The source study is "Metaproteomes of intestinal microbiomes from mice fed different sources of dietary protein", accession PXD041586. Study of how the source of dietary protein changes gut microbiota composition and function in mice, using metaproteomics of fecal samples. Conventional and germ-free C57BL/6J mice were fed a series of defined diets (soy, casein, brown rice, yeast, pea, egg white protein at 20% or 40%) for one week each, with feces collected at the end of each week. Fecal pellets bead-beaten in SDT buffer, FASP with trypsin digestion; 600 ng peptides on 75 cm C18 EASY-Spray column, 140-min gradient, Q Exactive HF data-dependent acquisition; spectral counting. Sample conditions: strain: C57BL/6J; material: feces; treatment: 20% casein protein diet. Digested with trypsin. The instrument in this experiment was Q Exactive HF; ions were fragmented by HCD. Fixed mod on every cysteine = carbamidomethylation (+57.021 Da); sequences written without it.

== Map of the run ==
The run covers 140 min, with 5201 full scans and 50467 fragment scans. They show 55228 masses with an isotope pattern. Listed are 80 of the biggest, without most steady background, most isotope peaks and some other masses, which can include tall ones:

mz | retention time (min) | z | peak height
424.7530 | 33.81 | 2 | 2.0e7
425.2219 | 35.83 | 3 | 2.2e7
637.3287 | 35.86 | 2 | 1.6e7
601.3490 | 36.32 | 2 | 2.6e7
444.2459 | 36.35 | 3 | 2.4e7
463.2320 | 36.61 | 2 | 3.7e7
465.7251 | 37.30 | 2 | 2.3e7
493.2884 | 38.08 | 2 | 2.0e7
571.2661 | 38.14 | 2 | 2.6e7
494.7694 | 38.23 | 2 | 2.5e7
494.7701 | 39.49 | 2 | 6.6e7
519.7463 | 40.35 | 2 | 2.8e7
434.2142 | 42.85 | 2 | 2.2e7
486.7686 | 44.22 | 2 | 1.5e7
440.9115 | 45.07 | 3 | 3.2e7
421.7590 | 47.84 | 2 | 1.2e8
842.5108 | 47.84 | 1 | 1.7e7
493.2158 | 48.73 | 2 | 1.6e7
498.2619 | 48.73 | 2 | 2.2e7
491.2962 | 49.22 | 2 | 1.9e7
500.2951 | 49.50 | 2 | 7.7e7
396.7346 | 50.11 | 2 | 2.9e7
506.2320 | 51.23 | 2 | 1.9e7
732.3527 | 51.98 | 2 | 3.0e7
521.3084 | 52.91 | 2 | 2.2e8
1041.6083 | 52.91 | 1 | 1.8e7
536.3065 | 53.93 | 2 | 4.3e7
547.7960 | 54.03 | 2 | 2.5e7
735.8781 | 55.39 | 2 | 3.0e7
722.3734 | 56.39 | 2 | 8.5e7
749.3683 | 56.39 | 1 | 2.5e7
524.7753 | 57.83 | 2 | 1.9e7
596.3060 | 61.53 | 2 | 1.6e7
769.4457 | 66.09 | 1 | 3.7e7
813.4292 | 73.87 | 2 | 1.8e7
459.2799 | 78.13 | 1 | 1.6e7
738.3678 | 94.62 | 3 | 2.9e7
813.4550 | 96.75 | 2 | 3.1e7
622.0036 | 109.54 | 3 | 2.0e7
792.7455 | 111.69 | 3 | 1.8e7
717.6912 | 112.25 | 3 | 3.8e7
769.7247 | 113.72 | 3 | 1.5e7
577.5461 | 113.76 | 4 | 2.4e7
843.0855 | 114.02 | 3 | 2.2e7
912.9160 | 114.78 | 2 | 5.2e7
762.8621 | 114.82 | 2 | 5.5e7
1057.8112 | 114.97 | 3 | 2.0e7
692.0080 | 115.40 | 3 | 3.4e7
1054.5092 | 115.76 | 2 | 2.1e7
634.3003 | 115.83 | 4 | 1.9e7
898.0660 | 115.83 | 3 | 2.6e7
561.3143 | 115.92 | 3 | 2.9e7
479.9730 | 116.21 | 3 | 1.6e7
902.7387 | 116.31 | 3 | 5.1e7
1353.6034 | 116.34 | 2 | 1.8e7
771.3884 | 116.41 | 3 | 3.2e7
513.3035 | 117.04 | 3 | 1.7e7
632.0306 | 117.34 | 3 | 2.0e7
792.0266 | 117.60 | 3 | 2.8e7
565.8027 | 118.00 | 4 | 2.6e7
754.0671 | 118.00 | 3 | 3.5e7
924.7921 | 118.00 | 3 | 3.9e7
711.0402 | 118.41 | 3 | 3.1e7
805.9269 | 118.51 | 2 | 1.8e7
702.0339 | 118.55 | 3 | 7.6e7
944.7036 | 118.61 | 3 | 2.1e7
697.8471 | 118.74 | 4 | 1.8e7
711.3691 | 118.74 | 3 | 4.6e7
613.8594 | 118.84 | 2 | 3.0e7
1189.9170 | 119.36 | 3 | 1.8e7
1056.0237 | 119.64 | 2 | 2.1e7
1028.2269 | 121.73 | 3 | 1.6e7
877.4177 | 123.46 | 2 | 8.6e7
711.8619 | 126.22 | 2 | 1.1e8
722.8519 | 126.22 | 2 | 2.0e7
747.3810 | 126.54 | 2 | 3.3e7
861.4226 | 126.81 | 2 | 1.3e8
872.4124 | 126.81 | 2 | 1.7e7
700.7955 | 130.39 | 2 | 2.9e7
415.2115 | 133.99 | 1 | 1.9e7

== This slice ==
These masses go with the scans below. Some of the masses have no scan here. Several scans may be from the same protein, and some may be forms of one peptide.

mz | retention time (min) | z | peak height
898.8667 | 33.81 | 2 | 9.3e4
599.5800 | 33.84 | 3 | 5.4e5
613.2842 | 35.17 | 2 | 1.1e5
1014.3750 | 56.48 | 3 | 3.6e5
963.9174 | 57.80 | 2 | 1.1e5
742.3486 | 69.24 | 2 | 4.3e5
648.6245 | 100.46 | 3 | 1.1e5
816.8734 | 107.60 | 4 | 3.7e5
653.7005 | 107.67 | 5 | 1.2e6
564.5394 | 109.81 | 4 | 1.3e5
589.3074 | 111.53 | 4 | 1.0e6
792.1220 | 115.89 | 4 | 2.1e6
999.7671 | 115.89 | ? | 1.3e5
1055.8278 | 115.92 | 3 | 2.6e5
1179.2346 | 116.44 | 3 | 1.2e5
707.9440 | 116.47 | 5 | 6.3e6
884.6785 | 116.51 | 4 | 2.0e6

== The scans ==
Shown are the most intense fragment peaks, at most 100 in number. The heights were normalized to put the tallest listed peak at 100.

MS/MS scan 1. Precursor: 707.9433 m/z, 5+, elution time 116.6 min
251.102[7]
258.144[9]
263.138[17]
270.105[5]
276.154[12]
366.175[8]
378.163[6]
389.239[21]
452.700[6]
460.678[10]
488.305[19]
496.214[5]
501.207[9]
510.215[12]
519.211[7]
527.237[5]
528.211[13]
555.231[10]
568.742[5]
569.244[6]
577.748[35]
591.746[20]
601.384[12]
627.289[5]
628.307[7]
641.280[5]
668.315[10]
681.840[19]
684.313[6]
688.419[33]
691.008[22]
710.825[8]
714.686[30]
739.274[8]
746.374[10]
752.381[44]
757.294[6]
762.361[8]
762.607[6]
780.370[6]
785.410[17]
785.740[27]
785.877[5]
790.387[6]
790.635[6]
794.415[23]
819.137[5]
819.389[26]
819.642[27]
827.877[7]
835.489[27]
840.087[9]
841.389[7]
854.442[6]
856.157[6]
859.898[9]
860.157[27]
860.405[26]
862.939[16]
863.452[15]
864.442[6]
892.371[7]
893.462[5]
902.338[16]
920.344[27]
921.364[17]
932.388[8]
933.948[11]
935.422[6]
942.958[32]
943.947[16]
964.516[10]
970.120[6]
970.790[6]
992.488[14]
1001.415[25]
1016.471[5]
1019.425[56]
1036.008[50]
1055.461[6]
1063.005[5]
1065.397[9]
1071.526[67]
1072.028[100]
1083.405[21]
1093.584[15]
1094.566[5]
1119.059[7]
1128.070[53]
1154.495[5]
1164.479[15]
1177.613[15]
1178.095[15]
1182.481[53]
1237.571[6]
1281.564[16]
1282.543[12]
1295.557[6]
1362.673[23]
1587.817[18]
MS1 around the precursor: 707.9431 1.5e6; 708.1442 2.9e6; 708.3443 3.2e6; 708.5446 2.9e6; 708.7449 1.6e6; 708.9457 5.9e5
First choice: VYDLHGSCSYVLASVCHPKPGDEEFSIVLEK - 99%
Annotated peaks: 251.102: int(SY); 258.144: y2-H2O; 263.138: b2; 270.105: int(PGD); 276.154: y2; 366.175: int(DLH); 378.163: b3; 389.239: y3; 488.305: y4; 501.207: b9-H2O++; 510.215: b9++; 591.746: b10++; 601.384: y5; 628.307: b5; 641.280: b11++; 681.840: y12++; 688.419: y6; 691.008: y18+++; 714.686: y19+++; 752.381: y20+++; 785.410: y21+++; 785.740: y21+++ isotope; 794.415: y14++; 835.489: y7; 862.939: y15++; 932.388: b8; 933.948: y16-H2O++; 942.958: y16++; 970.120: y26+++; 992.488: y17++; 1001.415: b9-H2O; 1019.425: b9; 1036.008: y18++; 1063.005: y19-NH3++; 1071.526: y19++; 1072.028: y19++ isotope; 1093.584: y9; 1119.059: y20-H2O++; 1128.070: y20++; 1154.495: a10; 1164.479: b10-H2O; 1177.613: y21++; 1182.481: b10; 1281.564: b11; 1362.673: y12; 1587.817: y14

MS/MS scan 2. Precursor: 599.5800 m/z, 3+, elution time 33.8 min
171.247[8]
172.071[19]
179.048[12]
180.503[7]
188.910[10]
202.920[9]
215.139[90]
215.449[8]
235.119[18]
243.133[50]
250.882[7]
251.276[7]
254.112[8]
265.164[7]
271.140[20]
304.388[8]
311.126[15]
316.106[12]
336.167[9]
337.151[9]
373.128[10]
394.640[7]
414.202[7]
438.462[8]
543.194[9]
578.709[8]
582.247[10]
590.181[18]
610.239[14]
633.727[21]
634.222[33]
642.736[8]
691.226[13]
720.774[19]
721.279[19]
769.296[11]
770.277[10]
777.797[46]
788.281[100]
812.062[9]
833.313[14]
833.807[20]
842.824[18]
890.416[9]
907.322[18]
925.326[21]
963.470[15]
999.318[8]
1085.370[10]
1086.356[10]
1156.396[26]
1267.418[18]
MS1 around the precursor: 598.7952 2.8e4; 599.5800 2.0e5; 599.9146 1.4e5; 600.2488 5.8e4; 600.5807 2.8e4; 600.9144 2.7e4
First choice: IENGVQACHPTGCGHC - 99%
Annotated peaks: 172.071: int(NG); 179.048: y1; 215.139: a2; 235.119: int(HP); 243.133: b2; 271.140: int(NGV); 316.106: y2; 336.167: int(HPT); 373.128: y3; 394.640: y7++; 414.202: b4; 543.194: y9++; 578.709: y10++; 590.181: y5; 610.239: int(PTGCGH); 633.727: y11-H2O++; 634.222: y11-NH3++; 642.736: y11++; 691.226: y6; 720.774: y13++; 721.279: y13++ isotope; 769.296: y14-NH3++; 770.277: y7-H2O; 777.797: y14++; 788.281: y7; 833.313: y15-H2O++; 833.807: y15-NH3++; 907.322: y8-H2O; 925.326: y8; 1085.370: y9; 1156.396: y10; 1267.418: y11-NH3

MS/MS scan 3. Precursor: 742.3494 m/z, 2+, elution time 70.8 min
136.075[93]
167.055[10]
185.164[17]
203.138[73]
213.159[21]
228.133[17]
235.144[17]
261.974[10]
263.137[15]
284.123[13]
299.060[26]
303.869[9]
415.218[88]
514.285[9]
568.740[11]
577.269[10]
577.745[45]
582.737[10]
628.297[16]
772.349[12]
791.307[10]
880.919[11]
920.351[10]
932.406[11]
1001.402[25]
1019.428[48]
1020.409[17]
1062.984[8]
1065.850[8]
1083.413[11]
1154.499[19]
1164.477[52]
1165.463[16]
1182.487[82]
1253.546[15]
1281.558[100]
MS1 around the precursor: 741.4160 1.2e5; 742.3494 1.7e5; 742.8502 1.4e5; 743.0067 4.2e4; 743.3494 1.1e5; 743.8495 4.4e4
Compared with scan 1, this peptide measures about 2052.00 Da lighter. Recurring here: that scan's b2, b5, b8, b9, b10 and b11.
First choice: VYDLHGSCSYVLA - 99%
Annotated peaks: 136.075: imm(Y); 185.164: int(VL-CO); 203.138: y2; 213.159: int(VL); 235.144: a2; 263.137: b2; 582.737: b10-H2O++; 628.297: b5; 772.349: b7; 932.406: b8; 1001.402: b9-H2O; 1019.428: b9; 1154.499: a10; 1164.477: b10-H2O; 1182.487: b10; 1281.558: b11

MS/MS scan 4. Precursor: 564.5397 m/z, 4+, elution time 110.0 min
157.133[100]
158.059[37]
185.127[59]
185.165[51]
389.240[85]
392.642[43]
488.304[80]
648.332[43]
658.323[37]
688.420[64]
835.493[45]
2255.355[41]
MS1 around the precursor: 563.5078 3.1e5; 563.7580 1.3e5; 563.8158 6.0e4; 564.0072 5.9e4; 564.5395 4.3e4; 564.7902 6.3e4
Against scan 1, this peptide measures about 1280.55 Da lighter. The peaks in common include that scan's y3, y4, y6 and y7.
First choice: LASVCHPKPGDEEFSIVLEK - 90%
Annotated peaks: 157.133: a2; 185.127: b2; 389.240: y3; 488.304: y4; 688.420: y6; 835.493: y7

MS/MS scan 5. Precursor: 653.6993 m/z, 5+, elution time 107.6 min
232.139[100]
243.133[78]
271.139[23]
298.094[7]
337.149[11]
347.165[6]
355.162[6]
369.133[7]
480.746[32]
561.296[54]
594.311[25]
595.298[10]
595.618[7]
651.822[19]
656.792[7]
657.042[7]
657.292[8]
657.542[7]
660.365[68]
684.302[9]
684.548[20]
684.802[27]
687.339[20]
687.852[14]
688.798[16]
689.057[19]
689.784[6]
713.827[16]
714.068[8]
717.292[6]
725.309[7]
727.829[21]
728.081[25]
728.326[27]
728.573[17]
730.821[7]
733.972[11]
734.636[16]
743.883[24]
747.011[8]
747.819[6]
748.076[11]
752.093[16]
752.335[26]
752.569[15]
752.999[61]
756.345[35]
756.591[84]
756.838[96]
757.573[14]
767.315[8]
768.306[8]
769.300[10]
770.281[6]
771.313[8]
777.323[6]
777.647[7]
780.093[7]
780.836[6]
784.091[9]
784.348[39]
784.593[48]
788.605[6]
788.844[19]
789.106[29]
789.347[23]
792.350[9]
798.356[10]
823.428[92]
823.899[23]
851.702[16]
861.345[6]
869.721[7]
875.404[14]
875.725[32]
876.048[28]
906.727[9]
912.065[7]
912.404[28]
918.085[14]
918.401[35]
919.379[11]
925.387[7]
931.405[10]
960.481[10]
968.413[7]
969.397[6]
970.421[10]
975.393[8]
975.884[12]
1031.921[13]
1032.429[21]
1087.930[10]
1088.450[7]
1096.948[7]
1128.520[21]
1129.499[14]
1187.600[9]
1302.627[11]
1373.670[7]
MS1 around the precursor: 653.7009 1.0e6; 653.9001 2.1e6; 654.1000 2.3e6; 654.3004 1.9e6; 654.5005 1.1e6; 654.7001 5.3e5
First choice: IENGVQACHPTGCGHCLAN(deam)GGLHYVTLDGR - 99%
Annotated peaks: 232.139: y2; 243.133: b2; 271.139: int(NGV); 347.165: y3; 369.133: int(ACH); 480.746: y8++; 561.296: y5; 594.311: y11++; 595.298: y16+++; 651.822: y12++; 660.365: y6; 687.339: y13++; 743.883: y14++; 798.356: y22+++; 823.428: y7; 823.899: y15++; 851.702: y23+++; 875.404: y24+++; 918.085: y25+++; 960.481: y8; 1087.930: b21-NH3++; 1128.520: y21++; 1187.600: y11; 1302.627: y12; 1373.670: y13

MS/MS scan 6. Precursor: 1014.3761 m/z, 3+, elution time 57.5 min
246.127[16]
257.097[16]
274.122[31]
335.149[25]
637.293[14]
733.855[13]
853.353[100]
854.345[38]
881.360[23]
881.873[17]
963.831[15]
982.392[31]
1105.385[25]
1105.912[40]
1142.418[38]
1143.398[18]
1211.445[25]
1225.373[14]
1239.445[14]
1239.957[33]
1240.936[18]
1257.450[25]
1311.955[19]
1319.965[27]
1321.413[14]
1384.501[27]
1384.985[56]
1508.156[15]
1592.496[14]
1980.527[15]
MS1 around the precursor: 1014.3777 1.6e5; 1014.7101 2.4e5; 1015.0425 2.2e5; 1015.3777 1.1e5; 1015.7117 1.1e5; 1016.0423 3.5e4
First choice: LCECGPDGQVTCQEGADCEPYEECR plus a sodium ion in place of a proton (+21.982 Da), site not determined - 40%
Annotated peaks: 246.127: a2; 274.122: b2; 335.149: y2; 853.353: y6; 982.392: y7; 1142.418: y8; 1211.445: y20++; 1239.445: y9-H2O; 1239.957: y21++; 1257.450: y9; 1319.965: y22++; 1384.501: y23++

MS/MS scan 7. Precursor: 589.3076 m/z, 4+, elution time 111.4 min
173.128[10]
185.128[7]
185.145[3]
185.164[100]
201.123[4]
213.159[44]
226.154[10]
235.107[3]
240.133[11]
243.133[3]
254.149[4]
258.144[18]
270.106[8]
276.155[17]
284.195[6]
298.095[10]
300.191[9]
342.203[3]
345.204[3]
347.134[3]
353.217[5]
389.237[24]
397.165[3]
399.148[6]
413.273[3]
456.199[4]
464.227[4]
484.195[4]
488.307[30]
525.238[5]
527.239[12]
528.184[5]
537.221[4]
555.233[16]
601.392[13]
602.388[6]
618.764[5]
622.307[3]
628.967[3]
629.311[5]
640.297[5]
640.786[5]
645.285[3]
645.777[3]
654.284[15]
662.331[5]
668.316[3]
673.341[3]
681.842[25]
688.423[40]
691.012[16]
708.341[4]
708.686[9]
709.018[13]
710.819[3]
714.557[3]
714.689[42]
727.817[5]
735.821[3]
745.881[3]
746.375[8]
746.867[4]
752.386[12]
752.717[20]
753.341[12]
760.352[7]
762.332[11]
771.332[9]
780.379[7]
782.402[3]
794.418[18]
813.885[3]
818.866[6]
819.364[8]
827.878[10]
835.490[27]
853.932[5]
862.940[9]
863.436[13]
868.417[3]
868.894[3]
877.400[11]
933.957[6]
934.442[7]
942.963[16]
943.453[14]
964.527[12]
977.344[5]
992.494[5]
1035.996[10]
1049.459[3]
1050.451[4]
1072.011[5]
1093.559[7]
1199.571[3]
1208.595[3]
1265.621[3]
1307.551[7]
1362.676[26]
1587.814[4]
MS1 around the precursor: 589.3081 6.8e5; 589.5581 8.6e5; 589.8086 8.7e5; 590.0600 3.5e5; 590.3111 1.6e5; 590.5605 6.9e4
Compared with scan 4, this peptide measures about 99.07 Da heavier. Shared peaks include scan 4's y3, y4, y6 and y7. Moved by the same mass: that scan's b2 to 284.195 (b3 here).
First choice: VLASVCHPKPGDEEFSIVLEK - 99%
Annotated peaks: 173.128: int(SI-CO); 185.128: int(LA); 185.164: a2; 201.123: int(SI); 213.159: b2; 226.154: int(PK); 235.107: int(FS); 243.133: int(LE); 258.144: y2-H2O; 270.106: int(PGD); 276.155: y2; 284.195: b3; 298.095: int(CH); 300.191: int(SIV); 342.203: int(VLE); 347.134: int(SVC); 353.217: b4-H2O; 389.237: y3; 397.165: int(VCH); 399.148: int(PGDE); 413.273: int(SIVL); 464.227: b13+++; 484.195: int(SVCH); 488.307: y4; 601.392: y5; 622.307: b12-H2O++; 628.967: y16+++; 673.341: y12-NH3++; 681.842: y12++; 688.423: y6; 691.012: y18+++; 714.689: y19+++; 745.881: y13++; 752.386: y20+++; 752.717: y20+++ isotope; 760.352: b14++; 794.418: y14++; 835.490: y7; 853.932: y15-H2O++; 862.940: y15++; 863.436: y15++ isotope; 868.417: b16-H2O++; 868.894: b16-NH3++; 877.400: b16++; 933.957: b17++; 934.442: y16-NH3++; 942.963: y16++; 964.527: y8; 992.494: y17++; 1035.996: y18++; 1093.559: y9; 1208.595: y10; 1265.621: y11; 1362.676: y12; 1587.814: y14

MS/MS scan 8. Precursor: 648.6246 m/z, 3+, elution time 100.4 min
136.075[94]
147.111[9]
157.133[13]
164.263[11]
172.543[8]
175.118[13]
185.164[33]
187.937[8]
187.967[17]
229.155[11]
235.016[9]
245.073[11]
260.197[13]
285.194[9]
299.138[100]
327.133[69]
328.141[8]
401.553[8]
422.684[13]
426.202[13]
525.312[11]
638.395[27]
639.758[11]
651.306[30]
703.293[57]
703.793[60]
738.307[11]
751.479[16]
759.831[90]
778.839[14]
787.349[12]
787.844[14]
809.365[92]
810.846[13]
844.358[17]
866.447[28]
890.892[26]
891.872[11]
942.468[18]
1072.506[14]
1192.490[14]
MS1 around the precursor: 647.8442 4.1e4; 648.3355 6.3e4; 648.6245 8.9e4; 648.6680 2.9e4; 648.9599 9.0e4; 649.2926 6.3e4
First choice: no confident match

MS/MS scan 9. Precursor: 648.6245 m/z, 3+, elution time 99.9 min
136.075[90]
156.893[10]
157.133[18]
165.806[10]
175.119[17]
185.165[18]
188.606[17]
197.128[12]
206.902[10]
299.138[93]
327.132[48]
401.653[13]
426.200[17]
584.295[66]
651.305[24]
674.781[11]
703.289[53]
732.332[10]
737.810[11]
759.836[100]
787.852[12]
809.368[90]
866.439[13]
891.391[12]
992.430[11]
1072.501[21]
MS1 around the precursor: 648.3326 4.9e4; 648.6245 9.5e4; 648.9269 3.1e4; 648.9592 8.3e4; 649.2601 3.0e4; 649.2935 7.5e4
First choice: YYVLGATFYPGPECER with a sodium ion in place of a proton (+21.982 Da); the site is not settled - 40%
Annotated peaks: 136.075: imm(Y); 175.119: y1; 299.138: a2; 327.132: b2; 426.200: b3; 674.781: y11++; 703.289: y12++; 759.836: y13++; 809.368: y14++

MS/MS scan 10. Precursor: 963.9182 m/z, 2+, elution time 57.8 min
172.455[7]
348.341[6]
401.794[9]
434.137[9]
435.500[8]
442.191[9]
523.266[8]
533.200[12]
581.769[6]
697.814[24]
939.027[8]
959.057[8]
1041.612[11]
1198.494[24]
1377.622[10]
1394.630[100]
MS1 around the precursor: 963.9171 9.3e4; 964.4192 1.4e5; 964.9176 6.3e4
First choice: GDTCVPVGQCGCLYQGR - 90%
Annotated peaks: 434.137: b4; 523.266: y4; 533.200: b5; 697.814: y12++; 1198.494: y10; 1377.622: y12-NH3; 1394.630: y12

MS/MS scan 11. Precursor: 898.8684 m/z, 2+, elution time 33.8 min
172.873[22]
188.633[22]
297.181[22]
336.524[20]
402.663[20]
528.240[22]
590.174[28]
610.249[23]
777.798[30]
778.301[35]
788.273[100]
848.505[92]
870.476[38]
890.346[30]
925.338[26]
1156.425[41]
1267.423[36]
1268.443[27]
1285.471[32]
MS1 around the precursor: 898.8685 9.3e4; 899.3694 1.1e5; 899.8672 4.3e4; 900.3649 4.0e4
Same neutral mass as scan 2, in a different charge state and at about the same time. Recurring here: scan 2's y5, y7, y8 and y14++.
First choice: IENGVQACHPTGCGHC - 90%
Annotated peaks: 590.174: y5; 777.798: y14++; 778.301: y14++ isotope; 788.273: y7; 890.346: prec-NH3++; 925.338: y8; 1156.425: y10; 1267.423: y11-NH3

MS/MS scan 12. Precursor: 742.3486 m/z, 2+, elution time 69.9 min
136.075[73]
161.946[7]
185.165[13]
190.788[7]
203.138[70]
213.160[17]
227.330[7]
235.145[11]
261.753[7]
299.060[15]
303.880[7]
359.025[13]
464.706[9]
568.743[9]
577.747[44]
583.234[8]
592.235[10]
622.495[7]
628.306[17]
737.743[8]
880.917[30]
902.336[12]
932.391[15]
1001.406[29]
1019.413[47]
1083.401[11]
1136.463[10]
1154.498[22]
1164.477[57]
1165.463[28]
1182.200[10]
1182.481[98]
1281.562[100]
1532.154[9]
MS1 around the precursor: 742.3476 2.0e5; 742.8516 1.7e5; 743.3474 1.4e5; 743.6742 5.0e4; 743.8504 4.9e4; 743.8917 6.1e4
The same precursor as scan 3. Shared peaks include scan 3's b5, b8, b9, b10, b11 and y2.
First choice: VYDLHGSCSYVLA - 90%
Annotated peaks: 136.075: imm(Y); 185.165: int(VL-CO); 203.138: y2; 213.160: int(VL); 235.145: a2; 628.306: b5; 932.391: b8; 1001.406: b9-H2O; 1019.413: b9; 1164.477: b10-H2O; 1182.481: b10; 1281.562: b11

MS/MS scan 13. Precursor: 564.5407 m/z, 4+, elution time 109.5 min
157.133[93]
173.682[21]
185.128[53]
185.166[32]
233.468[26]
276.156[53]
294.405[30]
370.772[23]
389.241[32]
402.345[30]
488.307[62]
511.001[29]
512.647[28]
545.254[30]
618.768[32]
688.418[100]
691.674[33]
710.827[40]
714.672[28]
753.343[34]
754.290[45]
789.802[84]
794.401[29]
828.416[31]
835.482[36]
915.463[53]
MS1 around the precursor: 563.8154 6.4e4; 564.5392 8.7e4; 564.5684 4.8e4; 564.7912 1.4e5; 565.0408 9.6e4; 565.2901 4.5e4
The same precursor as scan 4. The peaks in common include scan 4's b2, y3, y4, y6 and y7.
First choice: LASVCHPKPGDEEFSIVLEK - 90%
Annotated peaks: 157.133: a2; 185.128: b2; 276.156: y2; 389.241: y3; 488.307: y4; 688.418: y6; 710.827: b13++; 835.482: y7

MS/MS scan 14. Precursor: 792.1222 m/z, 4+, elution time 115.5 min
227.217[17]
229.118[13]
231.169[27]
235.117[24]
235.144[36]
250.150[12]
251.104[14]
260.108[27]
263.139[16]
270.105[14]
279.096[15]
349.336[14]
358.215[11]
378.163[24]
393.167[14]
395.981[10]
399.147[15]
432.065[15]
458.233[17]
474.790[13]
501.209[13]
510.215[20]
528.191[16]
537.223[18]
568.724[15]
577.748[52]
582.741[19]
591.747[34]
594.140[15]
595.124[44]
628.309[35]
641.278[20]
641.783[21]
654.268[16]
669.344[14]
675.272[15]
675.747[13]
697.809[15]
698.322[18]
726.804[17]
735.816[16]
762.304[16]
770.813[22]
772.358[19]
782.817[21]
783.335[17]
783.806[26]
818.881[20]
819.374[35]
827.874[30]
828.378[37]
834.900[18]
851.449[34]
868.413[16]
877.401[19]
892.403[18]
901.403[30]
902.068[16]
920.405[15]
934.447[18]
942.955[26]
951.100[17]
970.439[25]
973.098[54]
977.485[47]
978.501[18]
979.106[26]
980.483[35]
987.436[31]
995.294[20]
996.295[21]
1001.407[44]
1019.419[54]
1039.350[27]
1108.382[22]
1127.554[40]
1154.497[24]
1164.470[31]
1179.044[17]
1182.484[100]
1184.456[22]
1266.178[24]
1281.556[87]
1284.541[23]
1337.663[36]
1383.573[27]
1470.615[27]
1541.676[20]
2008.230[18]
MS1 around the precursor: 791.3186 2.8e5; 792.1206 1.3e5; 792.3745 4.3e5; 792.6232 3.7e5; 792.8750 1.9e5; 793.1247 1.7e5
Relative to scan 1, this peptide measures about 370.22 Da lighter. Recurring here: that scan's b3, b5, b9, b9++, b10, b10++, b11 and b11++. Shifted by that mass, divided by the ion's charge: scan 1's y5 to 231.169 (y2 here), y20++ to 942.955 (y17++ here).
First choice: VYDLHGSCSYVLASVCHPKPGDEEFSIV - 90%
Annotated peaks: 231.169: y2; 235.144: a2; 263.139: b2; 270.105: int(PGD); 378.163: b3; 399.147: int(PGDE); 501.209: b9-H2O++; 510.215: b9++; 528.191: int(PGDEE); 582.741: b10-H2O++; 591.747: b10++; 628.309: b5; 641.278: b11++; 641.783: b11++ isotope; 772.358: b7; 877.401: y8-H2O; 892.403: y24+++; 934.447: y17-NH3++; 942.955: y17++; 979.106: b26+++; 1001.407: b9-H2O; 1019.419: b9; 1164.470: b10-H2O; 1182.484: b10; 1281.556: b11

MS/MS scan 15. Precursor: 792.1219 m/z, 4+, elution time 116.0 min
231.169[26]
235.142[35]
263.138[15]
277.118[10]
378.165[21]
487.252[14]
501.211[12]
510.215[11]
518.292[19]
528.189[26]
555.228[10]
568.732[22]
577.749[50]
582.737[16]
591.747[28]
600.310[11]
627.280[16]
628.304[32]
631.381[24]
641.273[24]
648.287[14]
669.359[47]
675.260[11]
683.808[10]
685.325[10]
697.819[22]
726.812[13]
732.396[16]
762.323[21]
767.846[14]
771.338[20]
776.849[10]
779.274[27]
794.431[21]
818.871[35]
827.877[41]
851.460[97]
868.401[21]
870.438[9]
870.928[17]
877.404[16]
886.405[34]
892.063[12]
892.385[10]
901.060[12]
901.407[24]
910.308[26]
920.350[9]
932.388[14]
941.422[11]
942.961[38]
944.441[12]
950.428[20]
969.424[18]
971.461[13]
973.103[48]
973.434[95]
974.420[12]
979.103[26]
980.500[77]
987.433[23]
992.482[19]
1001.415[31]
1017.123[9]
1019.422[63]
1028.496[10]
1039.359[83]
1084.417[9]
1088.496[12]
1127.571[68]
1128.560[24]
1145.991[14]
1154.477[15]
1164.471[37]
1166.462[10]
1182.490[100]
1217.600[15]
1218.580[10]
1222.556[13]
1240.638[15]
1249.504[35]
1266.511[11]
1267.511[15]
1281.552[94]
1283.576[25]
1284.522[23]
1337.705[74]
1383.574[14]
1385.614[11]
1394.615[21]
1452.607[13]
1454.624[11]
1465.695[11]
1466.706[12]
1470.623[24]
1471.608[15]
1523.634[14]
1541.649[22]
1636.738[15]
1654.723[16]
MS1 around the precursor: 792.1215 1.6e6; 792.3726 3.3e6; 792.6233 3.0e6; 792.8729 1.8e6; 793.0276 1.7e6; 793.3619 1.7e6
The same precursor as scan 14 and at about the same time. Recurring here: that scan's b9++, b10, b10++, b11, b11++, b26+++, y2 and y17++.
First choice: VYDLHGSCSYVLASVCHPKPGDEEFSIV - 99%
Annotated peaks: 231.169: y2; 235.142: a2; 263.138: b2; 378.165: b3; 501.211: b9-H2O++; 510.215: b9++; 528.189: int(PGDEE); 582.737: b10-H2O++; 591.747: b10++; 600.310: y11-H2O++; 628.304: b5; 641.273: b11++; 675.260: int(PGDEEF); 685.325: b6; 697.819: b12++; 767.846: b14-H2O++; 776.849: b14++; 877.404: y8-H2O; 886.405: y16++; 901.060: b24+++; 932.388: b8; 942.961: y17++; 979.103: b26+++; 992.482: y18++; 1001.415: b9-H2O; 1019.422: b9; 1164.471: b10-H2O; 1182.490: b10; 1217.600: y11; 1281.552: b11; 1394.615: b12; 1465.695: b13; 1466.706: b13 isotope

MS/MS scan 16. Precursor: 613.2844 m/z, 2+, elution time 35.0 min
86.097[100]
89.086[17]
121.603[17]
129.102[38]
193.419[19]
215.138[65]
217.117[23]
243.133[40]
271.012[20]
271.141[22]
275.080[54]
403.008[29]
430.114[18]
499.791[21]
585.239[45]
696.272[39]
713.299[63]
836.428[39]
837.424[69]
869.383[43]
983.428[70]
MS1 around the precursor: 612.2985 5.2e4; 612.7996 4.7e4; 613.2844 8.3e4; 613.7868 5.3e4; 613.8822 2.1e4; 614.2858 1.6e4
Relative to scan 2, this peptide measures about 571.16 Da lighter. Shared peaks include scan 2's b2. Shifted by that mass: scan 2's y7 to 217.117 (y2 here), y10 to 585.239 (y5 here).
First choice: IENGVQACHPT - 99%
Annotated peaks: 86.097: imm(L/I); 215.138: a2; 217.117: y2; 243.133: b2; 585.239: y5; 696.272: y6-NH3; 713.299: y6; 869.383: y8; 983.428: y9

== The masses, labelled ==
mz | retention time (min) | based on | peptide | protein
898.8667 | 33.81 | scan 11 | IENGVQACHPTGCGHC | Fcgbp
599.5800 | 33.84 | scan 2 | IENGVQACHPTGCGHC | Fcgbp
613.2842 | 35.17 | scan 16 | IENGVQACHPT | Fcgbp
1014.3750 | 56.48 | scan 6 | LCECGPDGQVTCQEGADCEPYEECR, carrying a sodium ion in place of a proton (+21.982 Da) at an undetermined site (only a guess) | Fcgbp, if the peptide is right
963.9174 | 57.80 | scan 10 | GDTCVPVGQCGCLYQGR | Fcgbp
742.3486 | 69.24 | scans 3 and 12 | VYDLHGSCSYVLA | Fcgbp
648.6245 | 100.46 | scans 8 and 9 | YYVLGATFYPGPECER plus a sodium ion in place of a proton (+21.982 Da), site not determined (only a guess) | Fcgbp, if the peptide is right
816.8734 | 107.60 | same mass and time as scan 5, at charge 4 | IENGVQACHPTGCGHCLAN(deam)GGLHYVTLDGR | Fcgbp
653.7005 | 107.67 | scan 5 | IENGVQACHPTGCGHCLAN(deam)GGLHYVTLDGR | Fcgbp
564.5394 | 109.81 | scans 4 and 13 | LASVCHPKPGDEEFSIVLEK | Fcgbp
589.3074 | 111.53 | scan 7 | VLASVCHPKPGDEEFSIVLEK | Fcgbp
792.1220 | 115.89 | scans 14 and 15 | VYDLHGSCSYVLASVCHPKPGDEEFSIV | Fcgbp
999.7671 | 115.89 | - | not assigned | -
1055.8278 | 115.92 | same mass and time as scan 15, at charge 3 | VYDLHGSCSYVLASVCHPKPGDEEFSIV | Fcgbp
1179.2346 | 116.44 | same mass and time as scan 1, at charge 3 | VYDLHGSCSYVLASVCHPKPGDEEFSIVLEK | Fcgbp
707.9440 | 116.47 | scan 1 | VYDLHGSCSYVLASVCHPKPGDEEFSIVLEK | Fcgbp
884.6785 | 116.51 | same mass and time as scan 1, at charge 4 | VYDLHGSCSYVLASVCHPKPGDEEFSIVLEK | Fcgbp

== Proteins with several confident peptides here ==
- Scans 1, 2, 3, 4, 5, 7, 10, 11, 12, 13, 14, 15 and 16: 9 peptides of Mucin-2 (Fcgbp, E9Q9C6, Mus musculus). These scans cover residues 1961-1977 and 2019-2079 of its 2583 residues. Scans 6 and 9 may belong here too.